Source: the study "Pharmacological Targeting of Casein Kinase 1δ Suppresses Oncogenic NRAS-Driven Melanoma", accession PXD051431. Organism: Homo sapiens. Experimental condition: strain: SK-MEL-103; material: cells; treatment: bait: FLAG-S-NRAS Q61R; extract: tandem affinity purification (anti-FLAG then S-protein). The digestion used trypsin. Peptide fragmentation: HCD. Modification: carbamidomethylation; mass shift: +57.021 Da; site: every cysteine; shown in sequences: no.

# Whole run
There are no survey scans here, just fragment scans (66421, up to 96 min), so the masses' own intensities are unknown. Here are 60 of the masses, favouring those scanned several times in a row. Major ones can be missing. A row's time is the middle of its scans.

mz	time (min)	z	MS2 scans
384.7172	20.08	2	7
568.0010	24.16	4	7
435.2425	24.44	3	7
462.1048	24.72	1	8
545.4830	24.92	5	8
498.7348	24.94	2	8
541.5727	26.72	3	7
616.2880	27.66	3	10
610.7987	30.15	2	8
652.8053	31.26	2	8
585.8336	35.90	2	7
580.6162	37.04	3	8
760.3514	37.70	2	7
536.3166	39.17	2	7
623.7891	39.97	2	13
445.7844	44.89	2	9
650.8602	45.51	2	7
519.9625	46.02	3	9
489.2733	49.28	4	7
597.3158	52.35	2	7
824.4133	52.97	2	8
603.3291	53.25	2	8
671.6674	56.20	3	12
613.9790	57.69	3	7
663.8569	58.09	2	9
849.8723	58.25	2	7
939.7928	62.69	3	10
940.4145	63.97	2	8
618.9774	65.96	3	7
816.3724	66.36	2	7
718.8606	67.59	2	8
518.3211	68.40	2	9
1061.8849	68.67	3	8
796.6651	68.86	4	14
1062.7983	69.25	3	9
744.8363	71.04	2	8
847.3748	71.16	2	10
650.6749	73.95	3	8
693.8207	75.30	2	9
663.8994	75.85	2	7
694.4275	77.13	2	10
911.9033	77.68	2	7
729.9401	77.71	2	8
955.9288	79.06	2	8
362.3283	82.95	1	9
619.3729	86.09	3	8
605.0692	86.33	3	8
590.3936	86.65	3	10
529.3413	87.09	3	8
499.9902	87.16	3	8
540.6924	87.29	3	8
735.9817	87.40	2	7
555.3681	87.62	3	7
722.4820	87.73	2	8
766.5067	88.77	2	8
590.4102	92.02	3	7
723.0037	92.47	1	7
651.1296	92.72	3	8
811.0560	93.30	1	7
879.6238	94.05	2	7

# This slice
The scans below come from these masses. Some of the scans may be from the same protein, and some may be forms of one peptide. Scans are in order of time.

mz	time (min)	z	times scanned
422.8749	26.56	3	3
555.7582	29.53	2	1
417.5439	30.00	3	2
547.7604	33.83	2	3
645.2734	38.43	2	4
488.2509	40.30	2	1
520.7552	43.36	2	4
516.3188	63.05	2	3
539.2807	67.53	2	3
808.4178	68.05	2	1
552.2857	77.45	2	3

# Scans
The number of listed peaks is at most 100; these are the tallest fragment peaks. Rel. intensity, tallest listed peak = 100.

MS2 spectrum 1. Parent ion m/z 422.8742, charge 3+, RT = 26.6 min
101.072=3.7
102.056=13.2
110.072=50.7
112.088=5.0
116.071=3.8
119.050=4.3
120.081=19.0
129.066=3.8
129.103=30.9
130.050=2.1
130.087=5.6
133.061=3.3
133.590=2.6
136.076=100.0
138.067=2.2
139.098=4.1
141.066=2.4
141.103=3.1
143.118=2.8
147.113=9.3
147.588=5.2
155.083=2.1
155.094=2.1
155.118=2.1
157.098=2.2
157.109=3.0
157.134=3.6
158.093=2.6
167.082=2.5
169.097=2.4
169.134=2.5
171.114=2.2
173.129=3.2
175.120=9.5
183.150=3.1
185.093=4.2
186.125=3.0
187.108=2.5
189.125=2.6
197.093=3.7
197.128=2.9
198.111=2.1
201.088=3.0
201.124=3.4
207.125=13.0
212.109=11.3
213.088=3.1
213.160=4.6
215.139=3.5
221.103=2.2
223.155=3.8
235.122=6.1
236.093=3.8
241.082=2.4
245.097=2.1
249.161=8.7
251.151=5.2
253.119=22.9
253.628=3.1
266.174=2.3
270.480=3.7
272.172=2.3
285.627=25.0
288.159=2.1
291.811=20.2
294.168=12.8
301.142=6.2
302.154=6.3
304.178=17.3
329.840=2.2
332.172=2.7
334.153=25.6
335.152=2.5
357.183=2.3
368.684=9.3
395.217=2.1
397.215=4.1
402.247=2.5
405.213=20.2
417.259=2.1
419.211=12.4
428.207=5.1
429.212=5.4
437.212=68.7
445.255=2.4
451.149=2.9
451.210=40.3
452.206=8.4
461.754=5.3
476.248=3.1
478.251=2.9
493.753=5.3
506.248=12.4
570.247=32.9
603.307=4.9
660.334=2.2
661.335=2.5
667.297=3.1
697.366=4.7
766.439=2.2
Matched peaks: 253.12 (y2), 697.37 (y6), 294.17 (b2), 147.59 (b2++), 212.11 (b3++), 570.25 (b4), 285.63 (b4++), 667.30 (b5), 334.15 (b5++), 451.21 (b7++), 506.25 (b4-CH4SO), 266.17 (a2), 395.22 (a3), 207.13 (internal PH-CO), 223.16 (internal HI-CO), 235.12 (internal PH), 245.10 (internal M(+15.99)P), 251.15 (internal HI), 332.17 (internal PPH), 445.26 (internal PPHI), 102.06 (immonium E), 110.07 (immonium H), 112.09 (immonium R-NH3), 136.08 (immonium Y)
Likeliest peptide: RHEM(+15.99)PPHIYA, 90%
Source protein: Myosin-9 (MYH9, P35579) (or a close relative)

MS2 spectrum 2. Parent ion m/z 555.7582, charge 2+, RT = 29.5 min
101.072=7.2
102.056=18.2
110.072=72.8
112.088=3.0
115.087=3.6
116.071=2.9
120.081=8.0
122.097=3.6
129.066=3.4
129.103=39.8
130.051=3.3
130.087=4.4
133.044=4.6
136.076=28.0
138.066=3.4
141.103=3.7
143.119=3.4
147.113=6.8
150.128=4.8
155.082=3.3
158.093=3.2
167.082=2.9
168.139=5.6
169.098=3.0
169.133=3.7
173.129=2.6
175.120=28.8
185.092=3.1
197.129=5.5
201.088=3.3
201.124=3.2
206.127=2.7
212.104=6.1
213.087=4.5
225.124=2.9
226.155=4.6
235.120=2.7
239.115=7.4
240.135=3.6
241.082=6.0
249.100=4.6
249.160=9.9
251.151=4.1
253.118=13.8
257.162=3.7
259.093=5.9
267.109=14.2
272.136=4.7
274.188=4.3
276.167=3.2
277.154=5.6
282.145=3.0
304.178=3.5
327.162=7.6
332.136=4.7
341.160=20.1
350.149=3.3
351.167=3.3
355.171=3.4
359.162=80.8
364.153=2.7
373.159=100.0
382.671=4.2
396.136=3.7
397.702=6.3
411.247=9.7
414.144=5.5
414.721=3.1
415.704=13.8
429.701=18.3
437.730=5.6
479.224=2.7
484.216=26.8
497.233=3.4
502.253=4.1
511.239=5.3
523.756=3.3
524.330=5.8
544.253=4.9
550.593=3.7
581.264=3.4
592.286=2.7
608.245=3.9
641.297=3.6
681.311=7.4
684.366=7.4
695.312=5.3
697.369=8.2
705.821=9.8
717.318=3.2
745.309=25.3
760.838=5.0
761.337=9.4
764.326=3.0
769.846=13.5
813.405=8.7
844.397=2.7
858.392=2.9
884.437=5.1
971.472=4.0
Compared with scan 1, this peptide measures about 156.10 Da lighter. The peaks in common include scan 1's y2 and y6. Shifted by that mass, divided by the ion's charge: scan 1's b4 to 414.14 (b3 here), b7++ to 373.16 (b6++ here).
Matched peaks: 253.12 (y2), 697.37 (y6), 844.40 (y7), 267.11 (b2), 414.14 (b3), 608.25 (b5), 745.31 (b6), 373.16 (b6++), 858.39 (b7), 429.70 (b7++), 511.24 (b8++), 249.10 (b2-H2O), 350.15 (b3-CH4SO), 396.14 (b3-H2O), 544.25 (b5-CH4SO), 681.31 (b6-CH4SO), 364.15 (b6-H2O++), 239.12 (a2), 717.32 (a6), 523.76 (p-CH4SO++), 102.06 (immonium E), 110.07 (immonium H), 136.08 (immonium Y)
Likeliest peptide: HEM(+15.99)PPHIYA, 98%
Source protein: Myosin-9 (MYH9, P35579) (or a close relative)

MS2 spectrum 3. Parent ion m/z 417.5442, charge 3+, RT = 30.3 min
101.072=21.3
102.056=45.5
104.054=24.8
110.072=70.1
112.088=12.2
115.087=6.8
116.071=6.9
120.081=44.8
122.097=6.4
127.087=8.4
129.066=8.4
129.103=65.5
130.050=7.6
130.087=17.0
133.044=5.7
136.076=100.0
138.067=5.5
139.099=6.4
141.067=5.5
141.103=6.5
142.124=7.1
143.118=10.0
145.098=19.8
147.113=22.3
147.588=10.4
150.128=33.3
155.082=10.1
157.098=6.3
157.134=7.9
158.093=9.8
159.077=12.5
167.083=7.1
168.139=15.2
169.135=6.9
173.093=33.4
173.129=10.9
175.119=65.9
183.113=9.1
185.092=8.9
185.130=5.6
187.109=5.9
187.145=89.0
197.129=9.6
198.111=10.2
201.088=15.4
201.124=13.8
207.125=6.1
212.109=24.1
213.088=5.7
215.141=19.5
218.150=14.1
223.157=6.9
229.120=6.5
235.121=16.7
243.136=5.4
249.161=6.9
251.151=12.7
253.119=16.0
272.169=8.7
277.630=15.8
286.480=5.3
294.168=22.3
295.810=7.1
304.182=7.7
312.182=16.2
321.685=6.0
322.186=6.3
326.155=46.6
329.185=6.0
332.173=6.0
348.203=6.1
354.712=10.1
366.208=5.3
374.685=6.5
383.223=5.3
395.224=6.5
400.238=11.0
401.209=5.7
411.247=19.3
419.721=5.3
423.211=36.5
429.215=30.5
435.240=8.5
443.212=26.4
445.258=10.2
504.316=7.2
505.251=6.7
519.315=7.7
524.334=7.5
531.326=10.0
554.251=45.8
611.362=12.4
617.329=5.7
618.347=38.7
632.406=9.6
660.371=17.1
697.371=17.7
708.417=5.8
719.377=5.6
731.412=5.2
Against scan 1, the neutral mass is about 15.99 Da lighter. Shared peaks include that scan's b2, b2++, b3++, y2 and y6. Moved by the same mass, divided by the ion's charge: that scan's b4 to 554.25, b4++ to 277.63, b5++ to 326.16, b7++ to 443.21.
Matched peaks: 253.12 (y2), 697.37 (y6), 294.17 (b2), 147.59 (b2++), 423.21 (b3), 212.11 (b3++), 554.25 (b4), 277.63 (b4++), 326.16 (b5++), 374.69 (b6++), 443.21 (b7++), 332.17 (internal PPH), 348.20 (internal PHI), 445.26 (internal PPHI), 102.06 (immonium E), 104.05 (immonium M), 110.07 (immonium H), 112.09 (immonium R-NH3), 136.08 (immonium Y)
Likeliest peptide: RHEMPPHIYA, 99%
Source protein: Myosin-9 (MYH9, P35579) (or a close relative)

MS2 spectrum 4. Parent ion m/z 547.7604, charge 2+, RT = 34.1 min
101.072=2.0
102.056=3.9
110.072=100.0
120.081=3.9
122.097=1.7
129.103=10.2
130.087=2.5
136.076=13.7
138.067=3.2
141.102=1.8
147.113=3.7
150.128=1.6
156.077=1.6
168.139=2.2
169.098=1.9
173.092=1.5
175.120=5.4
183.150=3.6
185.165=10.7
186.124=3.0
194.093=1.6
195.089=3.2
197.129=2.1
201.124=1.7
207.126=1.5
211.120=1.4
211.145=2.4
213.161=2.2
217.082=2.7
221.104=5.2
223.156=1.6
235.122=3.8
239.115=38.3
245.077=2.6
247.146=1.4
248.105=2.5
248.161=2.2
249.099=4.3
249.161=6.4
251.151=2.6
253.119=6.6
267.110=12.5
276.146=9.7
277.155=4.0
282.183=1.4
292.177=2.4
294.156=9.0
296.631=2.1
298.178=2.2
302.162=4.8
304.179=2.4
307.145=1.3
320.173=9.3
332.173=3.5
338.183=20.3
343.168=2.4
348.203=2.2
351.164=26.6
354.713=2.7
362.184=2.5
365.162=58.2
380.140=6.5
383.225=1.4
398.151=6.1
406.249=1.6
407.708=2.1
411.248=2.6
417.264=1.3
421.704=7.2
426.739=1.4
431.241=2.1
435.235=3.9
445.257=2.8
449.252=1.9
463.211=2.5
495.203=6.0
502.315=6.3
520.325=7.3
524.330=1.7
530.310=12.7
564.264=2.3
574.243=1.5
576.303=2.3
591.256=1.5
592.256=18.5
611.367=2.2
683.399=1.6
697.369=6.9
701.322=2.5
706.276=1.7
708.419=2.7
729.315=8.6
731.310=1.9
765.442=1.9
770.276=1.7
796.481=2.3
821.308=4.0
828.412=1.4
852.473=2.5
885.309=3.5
Relative to scan 2, this peptide measures about 16.00 Da lighter. The peaks in common include scan 2's b2, y2 and y6. Shifted by that mass, divided by the ion's charge: scan 2's b3 to 398.15, b5 to 592.26, b6 to 729.32, b6++ to 365.16, b7++ to 421.70.
Matched peaks: 253.12 (y2), 697.37 (y6), 828.41 (y7), 267.11 (b2), 398.15 (b3), 495.20 (b4), 248.11 (b4++), 592.26 (b5), 296.63 (b5++), 729.32 (b6), 365.16 (b6++), 421.70 (b7++), 249.10 (b2-H2O), 380.14 (b3-H2O), 574.24 (b5-H2O), 239.12 (a2), 564.26 (a5), 701.32 (a6), 207.13 (internal PH-CO), 223.16 (internal HI-CO), 235.12 (internal PH), 249.16 (internal IY-CO), 251.15 (internal HI), 277.16 (internal IY), 332.17 (internal PPH), 348.20 (internal PHI), 445.26 (internal PPHI), 463.21 (internal MPPH), 102.06 (immonium E), 110.07 (immonium H), 136.08 (immonium Y)
Likeliest peptide: HEMPPHIYA, 95%
Source protein: Myosin-9 (MYH9, P35579) (or a close relative)

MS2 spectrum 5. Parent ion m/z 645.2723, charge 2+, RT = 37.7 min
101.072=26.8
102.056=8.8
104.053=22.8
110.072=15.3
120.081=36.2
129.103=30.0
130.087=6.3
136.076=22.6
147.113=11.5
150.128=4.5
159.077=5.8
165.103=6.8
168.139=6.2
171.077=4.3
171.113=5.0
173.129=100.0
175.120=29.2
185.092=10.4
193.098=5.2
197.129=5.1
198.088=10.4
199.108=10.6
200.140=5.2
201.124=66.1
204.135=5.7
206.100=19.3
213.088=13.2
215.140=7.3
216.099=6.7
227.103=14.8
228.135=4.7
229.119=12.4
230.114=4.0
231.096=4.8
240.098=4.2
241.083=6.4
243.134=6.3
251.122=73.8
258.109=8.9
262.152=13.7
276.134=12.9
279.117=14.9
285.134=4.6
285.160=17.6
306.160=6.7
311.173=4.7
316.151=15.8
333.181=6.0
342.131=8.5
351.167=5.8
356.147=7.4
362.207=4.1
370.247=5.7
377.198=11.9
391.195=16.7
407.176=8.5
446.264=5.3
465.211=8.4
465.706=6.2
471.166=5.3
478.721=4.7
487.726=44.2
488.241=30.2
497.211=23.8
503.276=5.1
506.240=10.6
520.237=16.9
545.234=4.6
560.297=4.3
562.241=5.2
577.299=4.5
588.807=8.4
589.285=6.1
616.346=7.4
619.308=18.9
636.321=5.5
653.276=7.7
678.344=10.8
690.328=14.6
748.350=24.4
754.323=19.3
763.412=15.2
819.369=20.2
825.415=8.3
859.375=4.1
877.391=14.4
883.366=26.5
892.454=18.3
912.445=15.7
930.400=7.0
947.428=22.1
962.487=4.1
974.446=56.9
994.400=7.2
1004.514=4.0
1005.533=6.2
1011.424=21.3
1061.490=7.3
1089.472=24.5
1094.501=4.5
Matched peaks: 175.12 (y1), 306.16 (y2), 377.20 (y3), 506.24 (y4), 653.28 (y5), 754.32 (y6), 883.37 (y7), 1011.42 (y8), 279.12 (b2), 407.18 (b3), 690.33 (y6-CH4SO), 819.37 (y7-CH4SO), 947.43 (y8-CH4SO), 994.40 (y8-NH3), 497.21 (y8-H2O++), 1094.50 (y9-CH4SO), 251.12 (a2), 101.07 (immonium Q), 102.06 (immonium E), 104.05 (immonium M), 120.08 (immonium F)
Likeliest peptide: MFQETM(+15.99)EAMR, 99%
Source protein: Myosin-9 (MYH9, P35579)

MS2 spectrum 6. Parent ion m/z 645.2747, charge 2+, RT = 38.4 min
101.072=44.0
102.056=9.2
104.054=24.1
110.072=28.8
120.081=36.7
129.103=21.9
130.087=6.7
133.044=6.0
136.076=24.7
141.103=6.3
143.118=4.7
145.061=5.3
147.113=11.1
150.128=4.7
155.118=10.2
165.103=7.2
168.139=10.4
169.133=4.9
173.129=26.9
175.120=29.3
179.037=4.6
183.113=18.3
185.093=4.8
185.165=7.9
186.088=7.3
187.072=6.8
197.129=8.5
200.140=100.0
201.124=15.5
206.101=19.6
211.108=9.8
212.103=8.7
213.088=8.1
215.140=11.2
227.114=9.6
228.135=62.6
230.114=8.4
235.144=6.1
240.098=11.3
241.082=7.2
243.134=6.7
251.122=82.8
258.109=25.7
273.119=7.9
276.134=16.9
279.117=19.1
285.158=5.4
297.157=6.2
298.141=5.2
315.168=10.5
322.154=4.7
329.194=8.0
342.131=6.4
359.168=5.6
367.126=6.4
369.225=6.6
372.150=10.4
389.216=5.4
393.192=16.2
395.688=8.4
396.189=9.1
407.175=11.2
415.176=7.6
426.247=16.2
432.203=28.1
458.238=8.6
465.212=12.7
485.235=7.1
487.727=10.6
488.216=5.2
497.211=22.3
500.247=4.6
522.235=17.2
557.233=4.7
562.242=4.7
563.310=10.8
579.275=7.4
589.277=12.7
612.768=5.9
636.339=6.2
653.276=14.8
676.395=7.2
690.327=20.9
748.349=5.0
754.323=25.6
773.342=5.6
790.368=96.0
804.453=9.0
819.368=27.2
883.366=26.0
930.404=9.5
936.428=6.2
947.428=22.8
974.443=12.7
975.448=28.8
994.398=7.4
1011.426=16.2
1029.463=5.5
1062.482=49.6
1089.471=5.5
Same precursor as scan 5. A modification may sit on another residue here, which would move the fragments between the two sites. Shared peaks include scan 5's b2, b3, y1, y5, y6, y7 and y8.
Matched peaks: 175.12 (y1), 322.15 (y2), 393.19 (y3), 522.24 (y4), 653.28 (y5), 754.32 (y6), 883.37 (y7), 1011.43 (y8), 279.12 (b2), 407.18 (b3), 329.19 (y3-CH4SO), 458.24 (y4-CH4SO), 589.28 (y5-CH4SO), 690.33 (y6-CH4SO), 819.37 (y7-CH4SO), 947.43 (y8-CH4SO), 994.40 (y8-NH3), 497.21 (y8-H2O++), 251.12 (a2), 101.07 (immonium Q), 102.06 (immonium E), 104.05 (immonium M), 120.08 (immonium F)
Likeliest peptide: MFQETMEAM(+15.99)R, 99%
Source protein: Myosin-9 (MYH9, P35579)

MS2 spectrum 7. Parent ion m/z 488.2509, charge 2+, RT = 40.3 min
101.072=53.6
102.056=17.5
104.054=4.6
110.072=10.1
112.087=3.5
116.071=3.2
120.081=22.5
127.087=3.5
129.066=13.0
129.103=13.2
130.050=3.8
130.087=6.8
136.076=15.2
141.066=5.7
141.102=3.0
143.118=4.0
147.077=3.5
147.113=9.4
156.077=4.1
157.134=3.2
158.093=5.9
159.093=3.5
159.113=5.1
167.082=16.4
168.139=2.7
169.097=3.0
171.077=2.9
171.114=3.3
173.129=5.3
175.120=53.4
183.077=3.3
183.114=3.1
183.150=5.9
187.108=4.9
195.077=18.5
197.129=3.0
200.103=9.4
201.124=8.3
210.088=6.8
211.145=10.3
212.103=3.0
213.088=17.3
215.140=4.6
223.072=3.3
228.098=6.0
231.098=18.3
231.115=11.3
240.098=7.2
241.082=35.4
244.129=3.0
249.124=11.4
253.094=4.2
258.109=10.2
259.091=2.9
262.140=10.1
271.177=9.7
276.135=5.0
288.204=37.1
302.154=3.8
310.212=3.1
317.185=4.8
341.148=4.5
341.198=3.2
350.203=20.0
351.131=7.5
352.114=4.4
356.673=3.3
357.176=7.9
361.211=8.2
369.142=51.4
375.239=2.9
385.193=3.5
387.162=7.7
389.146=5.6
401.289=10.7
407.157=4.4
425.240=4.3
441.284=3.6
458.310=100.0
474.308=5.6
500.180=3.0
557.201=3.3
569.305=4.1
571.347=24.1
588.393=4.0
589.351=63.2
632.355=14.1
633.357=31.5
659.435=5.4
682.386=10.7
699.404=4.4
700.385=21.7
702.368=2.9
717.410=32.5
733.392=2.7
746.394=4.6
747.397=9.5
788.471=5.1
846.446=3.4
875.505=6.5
Matched peaks: 175.12 (y1), 288.20 (y2), 401.29 (y3), 458.31 (y4), 589.35 (y5), 717.41 (y6), 846.45 (y7), 259.09 (b2), 158.09 (y1-NH3), 271.18 (y2-NH3), 441.28 (y4-NH3), 700.39 (y6-NH3), 241.08 (b2-H2O), 369.14 (b3-H2O), 500.18 (b4-H2O), 557.20 (b5-H2O), 102.06 (a1), 231.10 (a2), 143.12 (internal GL-CO), 171.11 (internal GL), 240.10 (internal EQ-H2O), 258.11 (internal EQ), 302.15 (internal MGL), 101.07 (immonium Q), 104.05 (immonium M), 112.09 (immonium R-NH3)
Likeliest peptide: EEQMGLLR, 99%
Source protein: Myosin-9 (MYH9, P35579)

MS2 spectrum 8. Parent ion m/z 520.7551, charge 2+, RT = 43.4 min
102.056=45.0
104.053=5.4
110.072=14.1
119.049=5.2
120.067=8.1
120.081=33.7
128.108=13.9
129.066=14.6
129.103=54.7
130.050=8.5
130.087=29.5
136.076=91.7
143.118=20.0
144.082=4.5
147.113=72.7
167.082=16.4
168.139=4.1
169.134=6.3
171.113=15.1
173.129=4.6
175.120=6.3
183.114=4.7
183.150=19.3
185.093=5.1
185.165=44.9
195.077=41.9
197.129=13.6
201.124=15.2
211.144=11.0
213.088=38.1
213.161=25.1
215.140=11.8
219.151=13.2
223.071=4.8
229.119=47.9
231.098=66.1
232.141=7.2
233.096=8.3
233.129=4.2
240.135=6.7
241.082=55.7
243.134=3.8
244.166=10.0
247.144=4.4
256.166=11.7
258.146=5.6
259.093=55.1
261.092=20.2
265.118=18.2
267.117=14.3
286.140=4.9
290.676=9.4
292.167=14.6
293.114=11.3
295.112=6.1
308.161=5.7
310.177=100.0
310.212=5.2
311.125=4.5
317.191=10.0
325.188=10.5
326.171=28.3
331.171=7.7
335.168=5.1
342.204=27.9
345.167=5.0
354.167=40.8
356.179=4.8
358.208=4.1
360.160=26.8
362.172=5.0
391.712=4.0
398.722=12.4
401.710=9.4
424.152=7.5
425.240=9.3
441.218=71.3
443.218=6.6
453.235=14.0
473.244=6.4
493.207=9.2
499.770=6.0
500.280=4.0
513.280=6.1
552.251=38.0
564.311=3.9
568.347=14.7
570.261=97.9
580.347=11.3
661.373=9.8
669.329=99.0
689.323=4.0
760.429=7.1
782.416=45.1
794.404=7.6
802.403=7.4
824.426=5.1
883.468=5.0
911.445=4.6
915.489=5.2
Matched peaks: 147.11 (y1), 310.18 (y2), 441.22 (y3), 570.26 (y4), 669.33 (y5), 335.17 (y5++), 782.42 (y6), 391.71 (y6++), 259.09 (b2), 129.10 (y1-H2O), 130.09 (y1-NH3), 292.17 (y2-H2O), 552.25 (y4-H2O), 241.08 (b2-H2O), 354.17 (b3-H2O), 453.24 (b4-H2O), 102.06 (a1), 231.10 (a2), 185.17 (internal IV-CO), 201.12 (internal VE-CO), 213.16 (internal IV), 215.14 (internal EI-CO), 229.12 (internal VE), 233.10 (internal EM-CO), 243.13 (internal EI), 261.09 (internal EM), 267.12 (internal MY-CO), 295.11 (internal MY), 342.20 (internal EIV), 360.16 (internal VEM), 424.15 (internal EMY), 473.24 (internal IVEM), 104.05 (immonium M), 136.08 (immonium Y)
Likeliest peptide: EEIVEMYK, 99%
Source protein: Myosin-9 (MYH9, P35579)

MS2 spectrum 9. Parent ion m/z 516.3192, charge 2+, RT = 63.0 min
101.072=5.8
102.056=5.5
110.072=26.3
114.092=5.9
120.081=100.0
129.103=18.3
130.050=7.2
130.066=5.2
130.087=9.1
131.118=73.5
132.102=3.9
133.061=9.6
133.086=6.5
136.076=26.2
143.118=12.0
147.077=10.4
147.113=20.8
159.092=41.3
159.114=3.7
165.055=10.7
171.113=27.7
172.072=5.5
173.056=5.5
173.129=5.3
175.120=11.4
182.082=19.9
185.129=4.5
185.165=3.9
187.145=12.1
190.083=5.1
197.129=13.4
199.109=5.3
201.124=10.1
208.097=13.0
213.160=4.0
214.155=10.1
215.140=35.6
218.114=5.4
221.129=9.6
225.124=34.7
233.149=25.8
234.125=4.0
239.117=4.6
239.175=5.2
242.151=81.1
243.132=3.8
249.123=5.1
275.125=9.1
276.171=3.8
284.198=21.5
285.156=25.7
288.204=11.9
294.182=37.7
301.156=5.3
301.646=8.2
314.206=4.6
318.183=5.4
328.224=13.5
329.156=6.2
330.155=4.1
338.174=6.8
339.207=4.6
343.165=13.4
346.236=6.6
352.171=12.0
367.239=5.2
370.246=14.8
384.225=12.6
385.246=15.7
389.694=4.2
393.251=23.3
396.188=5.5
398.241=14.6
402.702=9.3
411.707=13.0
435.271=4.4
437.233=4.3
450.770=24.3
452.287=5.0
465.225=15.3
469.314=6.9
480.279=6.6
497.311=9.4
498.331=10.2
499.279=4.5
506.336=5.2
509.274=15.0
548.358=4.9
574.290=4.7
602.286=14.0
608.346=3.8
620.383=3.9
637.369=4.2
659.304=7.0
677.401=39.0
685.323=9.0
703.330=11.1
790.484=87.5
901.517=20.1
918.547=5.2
Matched peaks: 147.11 (y1), 294.18 (y2), 393.25 (y3), 506.34 (y4), 620.38 (y5), 677.40 (y6), 339.21 (y6++), 790.48 (y7), 918.55 (y8), 242.15 (b2), 129.10 (y1-H2O), 130.09 (y1-NH3), 276.17 (y2-H2O), 901.52 (y8-NH3), 225.12 (b2-NH3), 509.27 (b5-NH3), 214.16 (a2), 285.16 (internal LGN), 384.23 (internal GNIV), 398.24 (internal LGNI), 101.07 (immonium Q), 120.08 (immonium F)
Likeliest peptide: LQLGNIVFK, 99%
Source protein: Myosin-9 (MYH9, P35579) (or a close relative)

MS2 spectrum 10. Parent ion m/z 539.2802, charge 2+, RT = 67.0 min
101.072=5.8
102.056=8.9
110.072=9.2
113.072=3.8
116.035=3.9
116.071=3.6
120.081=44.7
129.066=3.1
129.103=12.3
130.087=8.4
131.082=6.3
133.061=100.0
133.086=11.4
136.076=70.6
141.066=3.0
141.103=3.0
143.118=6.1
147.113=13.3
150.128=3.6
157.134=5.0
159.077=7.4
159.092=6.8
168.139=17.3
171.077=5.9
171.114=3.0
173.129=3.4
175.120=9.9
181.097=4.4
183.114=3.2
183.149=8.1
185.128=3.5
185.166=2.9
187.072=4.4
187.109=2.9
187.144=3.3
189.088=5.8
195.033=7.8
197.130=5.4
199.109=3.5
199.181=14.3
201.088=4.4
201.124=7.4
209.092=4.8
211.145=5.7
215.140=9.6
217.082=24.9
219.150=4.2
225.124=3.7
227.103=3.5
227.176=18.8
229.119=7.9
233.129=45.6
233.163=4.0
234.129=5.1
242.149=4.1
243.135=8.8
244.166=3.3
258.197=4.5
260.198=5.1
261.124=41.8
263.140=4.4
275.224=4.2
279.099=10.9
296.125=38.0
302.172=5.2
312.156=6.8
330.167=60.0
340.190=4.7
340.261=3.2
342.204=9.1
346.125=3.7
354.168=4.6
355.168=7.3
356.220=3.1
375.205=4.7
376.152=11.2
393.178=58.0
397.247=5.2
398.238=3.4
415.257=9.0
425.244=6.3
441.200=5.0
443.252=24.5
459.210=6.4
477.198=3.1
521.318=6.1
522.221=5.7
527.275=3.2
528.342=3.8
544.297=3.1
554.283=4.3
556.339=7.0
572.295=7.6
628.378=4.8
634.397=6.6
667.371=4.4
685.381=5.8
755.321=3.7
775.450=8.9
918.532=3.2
Matched peaks: 133.06 (y1), 296.13 (y2), 393.18 (y3), 522.22 (y4), 217.08 (b2), 330.17 (b3), 443.25 (b4), 556.34 (b5), 685.38 (b6), 116.04 (y1-NH3), 279.10 (y2-NH3), 376.15 (y3-NH3), 312.16 (b3-H2O), 425.24 (b4-H2O), 667.37 (b6-H2O), 189.09 (a2), 302.17 (a3), 415.26 (a4), 528.34 (a5), 199.11 (internal EP-CO), 199.18 (internal LL-CO), 201.12 (internal DL-CO), 209.09 (internal EP-H2O), 215.14 (internal LE-CO), 225.12 (internal LE-H2O), 227.10 (internal EP), 227.18 (internal LL), 229.12 (internal DL), 233.13 (internal PY-CO), 243.14 (internal LE), 261.12 (internal PY), 340.19 (internal LEP), 340.26 (internal LLL), 342.20 (internal DLL), 356.22 (internal LLE), 102.06 (immonium E), 136.08 (immonium Y)
Likeliest peptide: TDLLLEPYN, 99%
Source protein: Myosin-9 (MYH9, P35579)

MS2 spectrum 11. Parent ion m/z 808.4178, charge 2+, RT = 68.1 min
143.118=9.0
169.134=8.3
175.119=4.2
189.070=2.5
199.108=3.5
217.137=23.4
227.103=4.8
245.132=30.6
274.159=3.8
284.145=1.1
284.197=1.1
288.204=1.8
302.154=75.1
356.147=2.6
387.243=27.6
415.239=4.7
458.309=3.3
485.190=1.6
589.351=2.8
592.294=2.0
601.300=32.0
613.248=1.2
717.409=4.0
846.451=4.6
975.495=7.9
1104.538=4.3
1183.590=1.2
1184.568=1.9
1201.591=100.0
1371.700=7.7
Compared with scan 7, this peptide measures about 640.33 Da heavier. Recurring here: that scan's y1, y2, y4, y5, y6 and y7.
Matched peaks: 175.12 (y1), 288.20 (y2), 458.31 (y4), 589.35 (y5), 717.41 (y6), 846.45 (y7), 975.50 (y8), 1104.54 (y9), 1201.59 (y10), 601.30 (y10++), 1371.70 (y12), 245.13 (b2), 302.15 (b3), 415.24 (b4), 1183.59 (y10-H2O), 1184.57 (y10-NH3), 592.29 (y10-H2O++), 284.15 (b3-H2O), 217.14 (a2), 274.16 (a3), 387.24 (a4), 189.07 (internal MG), 199.11 (internal PE-CO), 227.10 (internal PE), 284.20 (internal GLL), 356.15 (internal PEE), 485.19 (internal PEEE), 613.25 (internal PEEEQ)
Likeliest peptide: IMGIPEEEQMGLLR, 99%
Source protein: Myosin-9 (MYH9, P35579)

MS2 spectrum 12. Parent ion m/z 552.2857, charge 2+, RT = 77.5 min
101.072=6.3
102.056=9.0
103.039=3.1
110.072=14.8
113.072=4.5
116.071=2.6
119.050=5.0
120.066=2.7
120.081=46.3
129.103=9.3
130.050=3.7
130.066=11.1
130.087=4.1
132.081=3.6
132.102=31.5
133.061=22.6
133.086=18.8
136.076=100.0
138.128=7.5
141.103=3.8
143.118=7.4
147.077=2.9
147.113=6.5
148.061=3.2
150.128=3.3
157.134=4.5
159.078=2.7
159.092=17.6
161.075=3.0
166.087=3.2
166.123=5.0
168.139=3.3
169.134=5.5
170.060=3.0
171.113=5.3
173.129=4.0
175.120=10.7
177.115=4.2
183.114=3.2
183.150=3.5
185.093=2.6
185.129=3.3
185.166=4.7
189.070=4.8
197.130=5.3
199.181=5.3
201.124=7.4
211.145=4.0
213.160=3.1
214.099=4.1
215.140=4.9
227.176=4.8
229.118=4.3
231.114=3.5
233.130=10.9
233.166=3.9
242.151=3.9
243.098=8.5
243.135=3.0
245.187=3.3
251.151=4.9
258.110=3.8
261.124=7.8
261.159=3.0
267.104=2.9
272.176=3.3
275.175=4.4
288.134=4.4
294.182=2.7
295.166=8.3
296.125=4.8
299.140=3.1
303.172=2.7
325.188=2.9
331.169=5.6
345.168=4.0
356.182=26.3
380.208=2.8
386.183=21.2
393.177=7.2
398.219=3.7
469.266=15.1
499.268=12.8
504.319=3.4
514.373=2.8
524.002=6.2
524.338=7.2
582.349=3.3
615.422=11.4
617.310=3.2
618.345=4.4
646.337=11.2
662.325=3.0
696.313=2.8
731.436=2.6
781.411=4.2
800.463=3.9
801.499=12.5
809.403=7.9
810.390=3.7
Matched peaks: 132.10 (y1), 295.17 (y2), 386.18 (b3), 499.27 (b4), 646.34 (b5), 809.40 (b6), 231.11 (b2-H2O), 618.35 (a5), 781.41 (a6), 398.22 (internal FHI), 110.07 (immonium H), 120.08 (immonium F), 136.08 (immonium Y)
Likeliest peptide: TFHIFYYL, 95%
Source protein: Myosin-9 (MYH9, P35579)

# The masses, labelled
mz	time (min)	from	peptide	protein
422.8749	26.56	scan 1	RHEM(+15.99)PPHIYA	MYH9 (or a close relative)
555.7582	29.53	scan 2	HEM(+15.99)PPHIYA	MYH9 (or a close relative)
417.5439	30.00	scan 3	RHEMPPHIYA	MYH9 (or a close relative)
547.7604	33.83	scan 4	HEMPPHIYA	MYH9 (or a close relative)
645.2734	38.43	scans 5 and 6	MFQETMEAM(+15.99)R	MYH9
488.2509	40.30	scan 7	EEQMGLLR	MYH9
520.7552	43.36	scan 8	EEIVEMYK	MYH9
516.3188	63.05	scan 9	LQLGNIVFK	MYH9 (or a close relative)
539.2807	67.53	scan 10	TDLLLEPYN	MYH9
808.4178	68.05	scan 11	IMGIPEEEQMGLLR	MYH9
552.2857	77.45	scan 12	TFHIFYYL	MYH9

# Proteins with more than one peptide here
- Scans 1, 2, 3, 4, 5, 6, 7, 8, 9, 10, 11 and 12: 9 peptides of Myosin-9 (MYH9, P35579). These scans cover residues 132-139, 143-152, 273-280, 290-298, 318-341 and 347-355 of its 1960 residues. 3 of the peptides could also come from a close relative.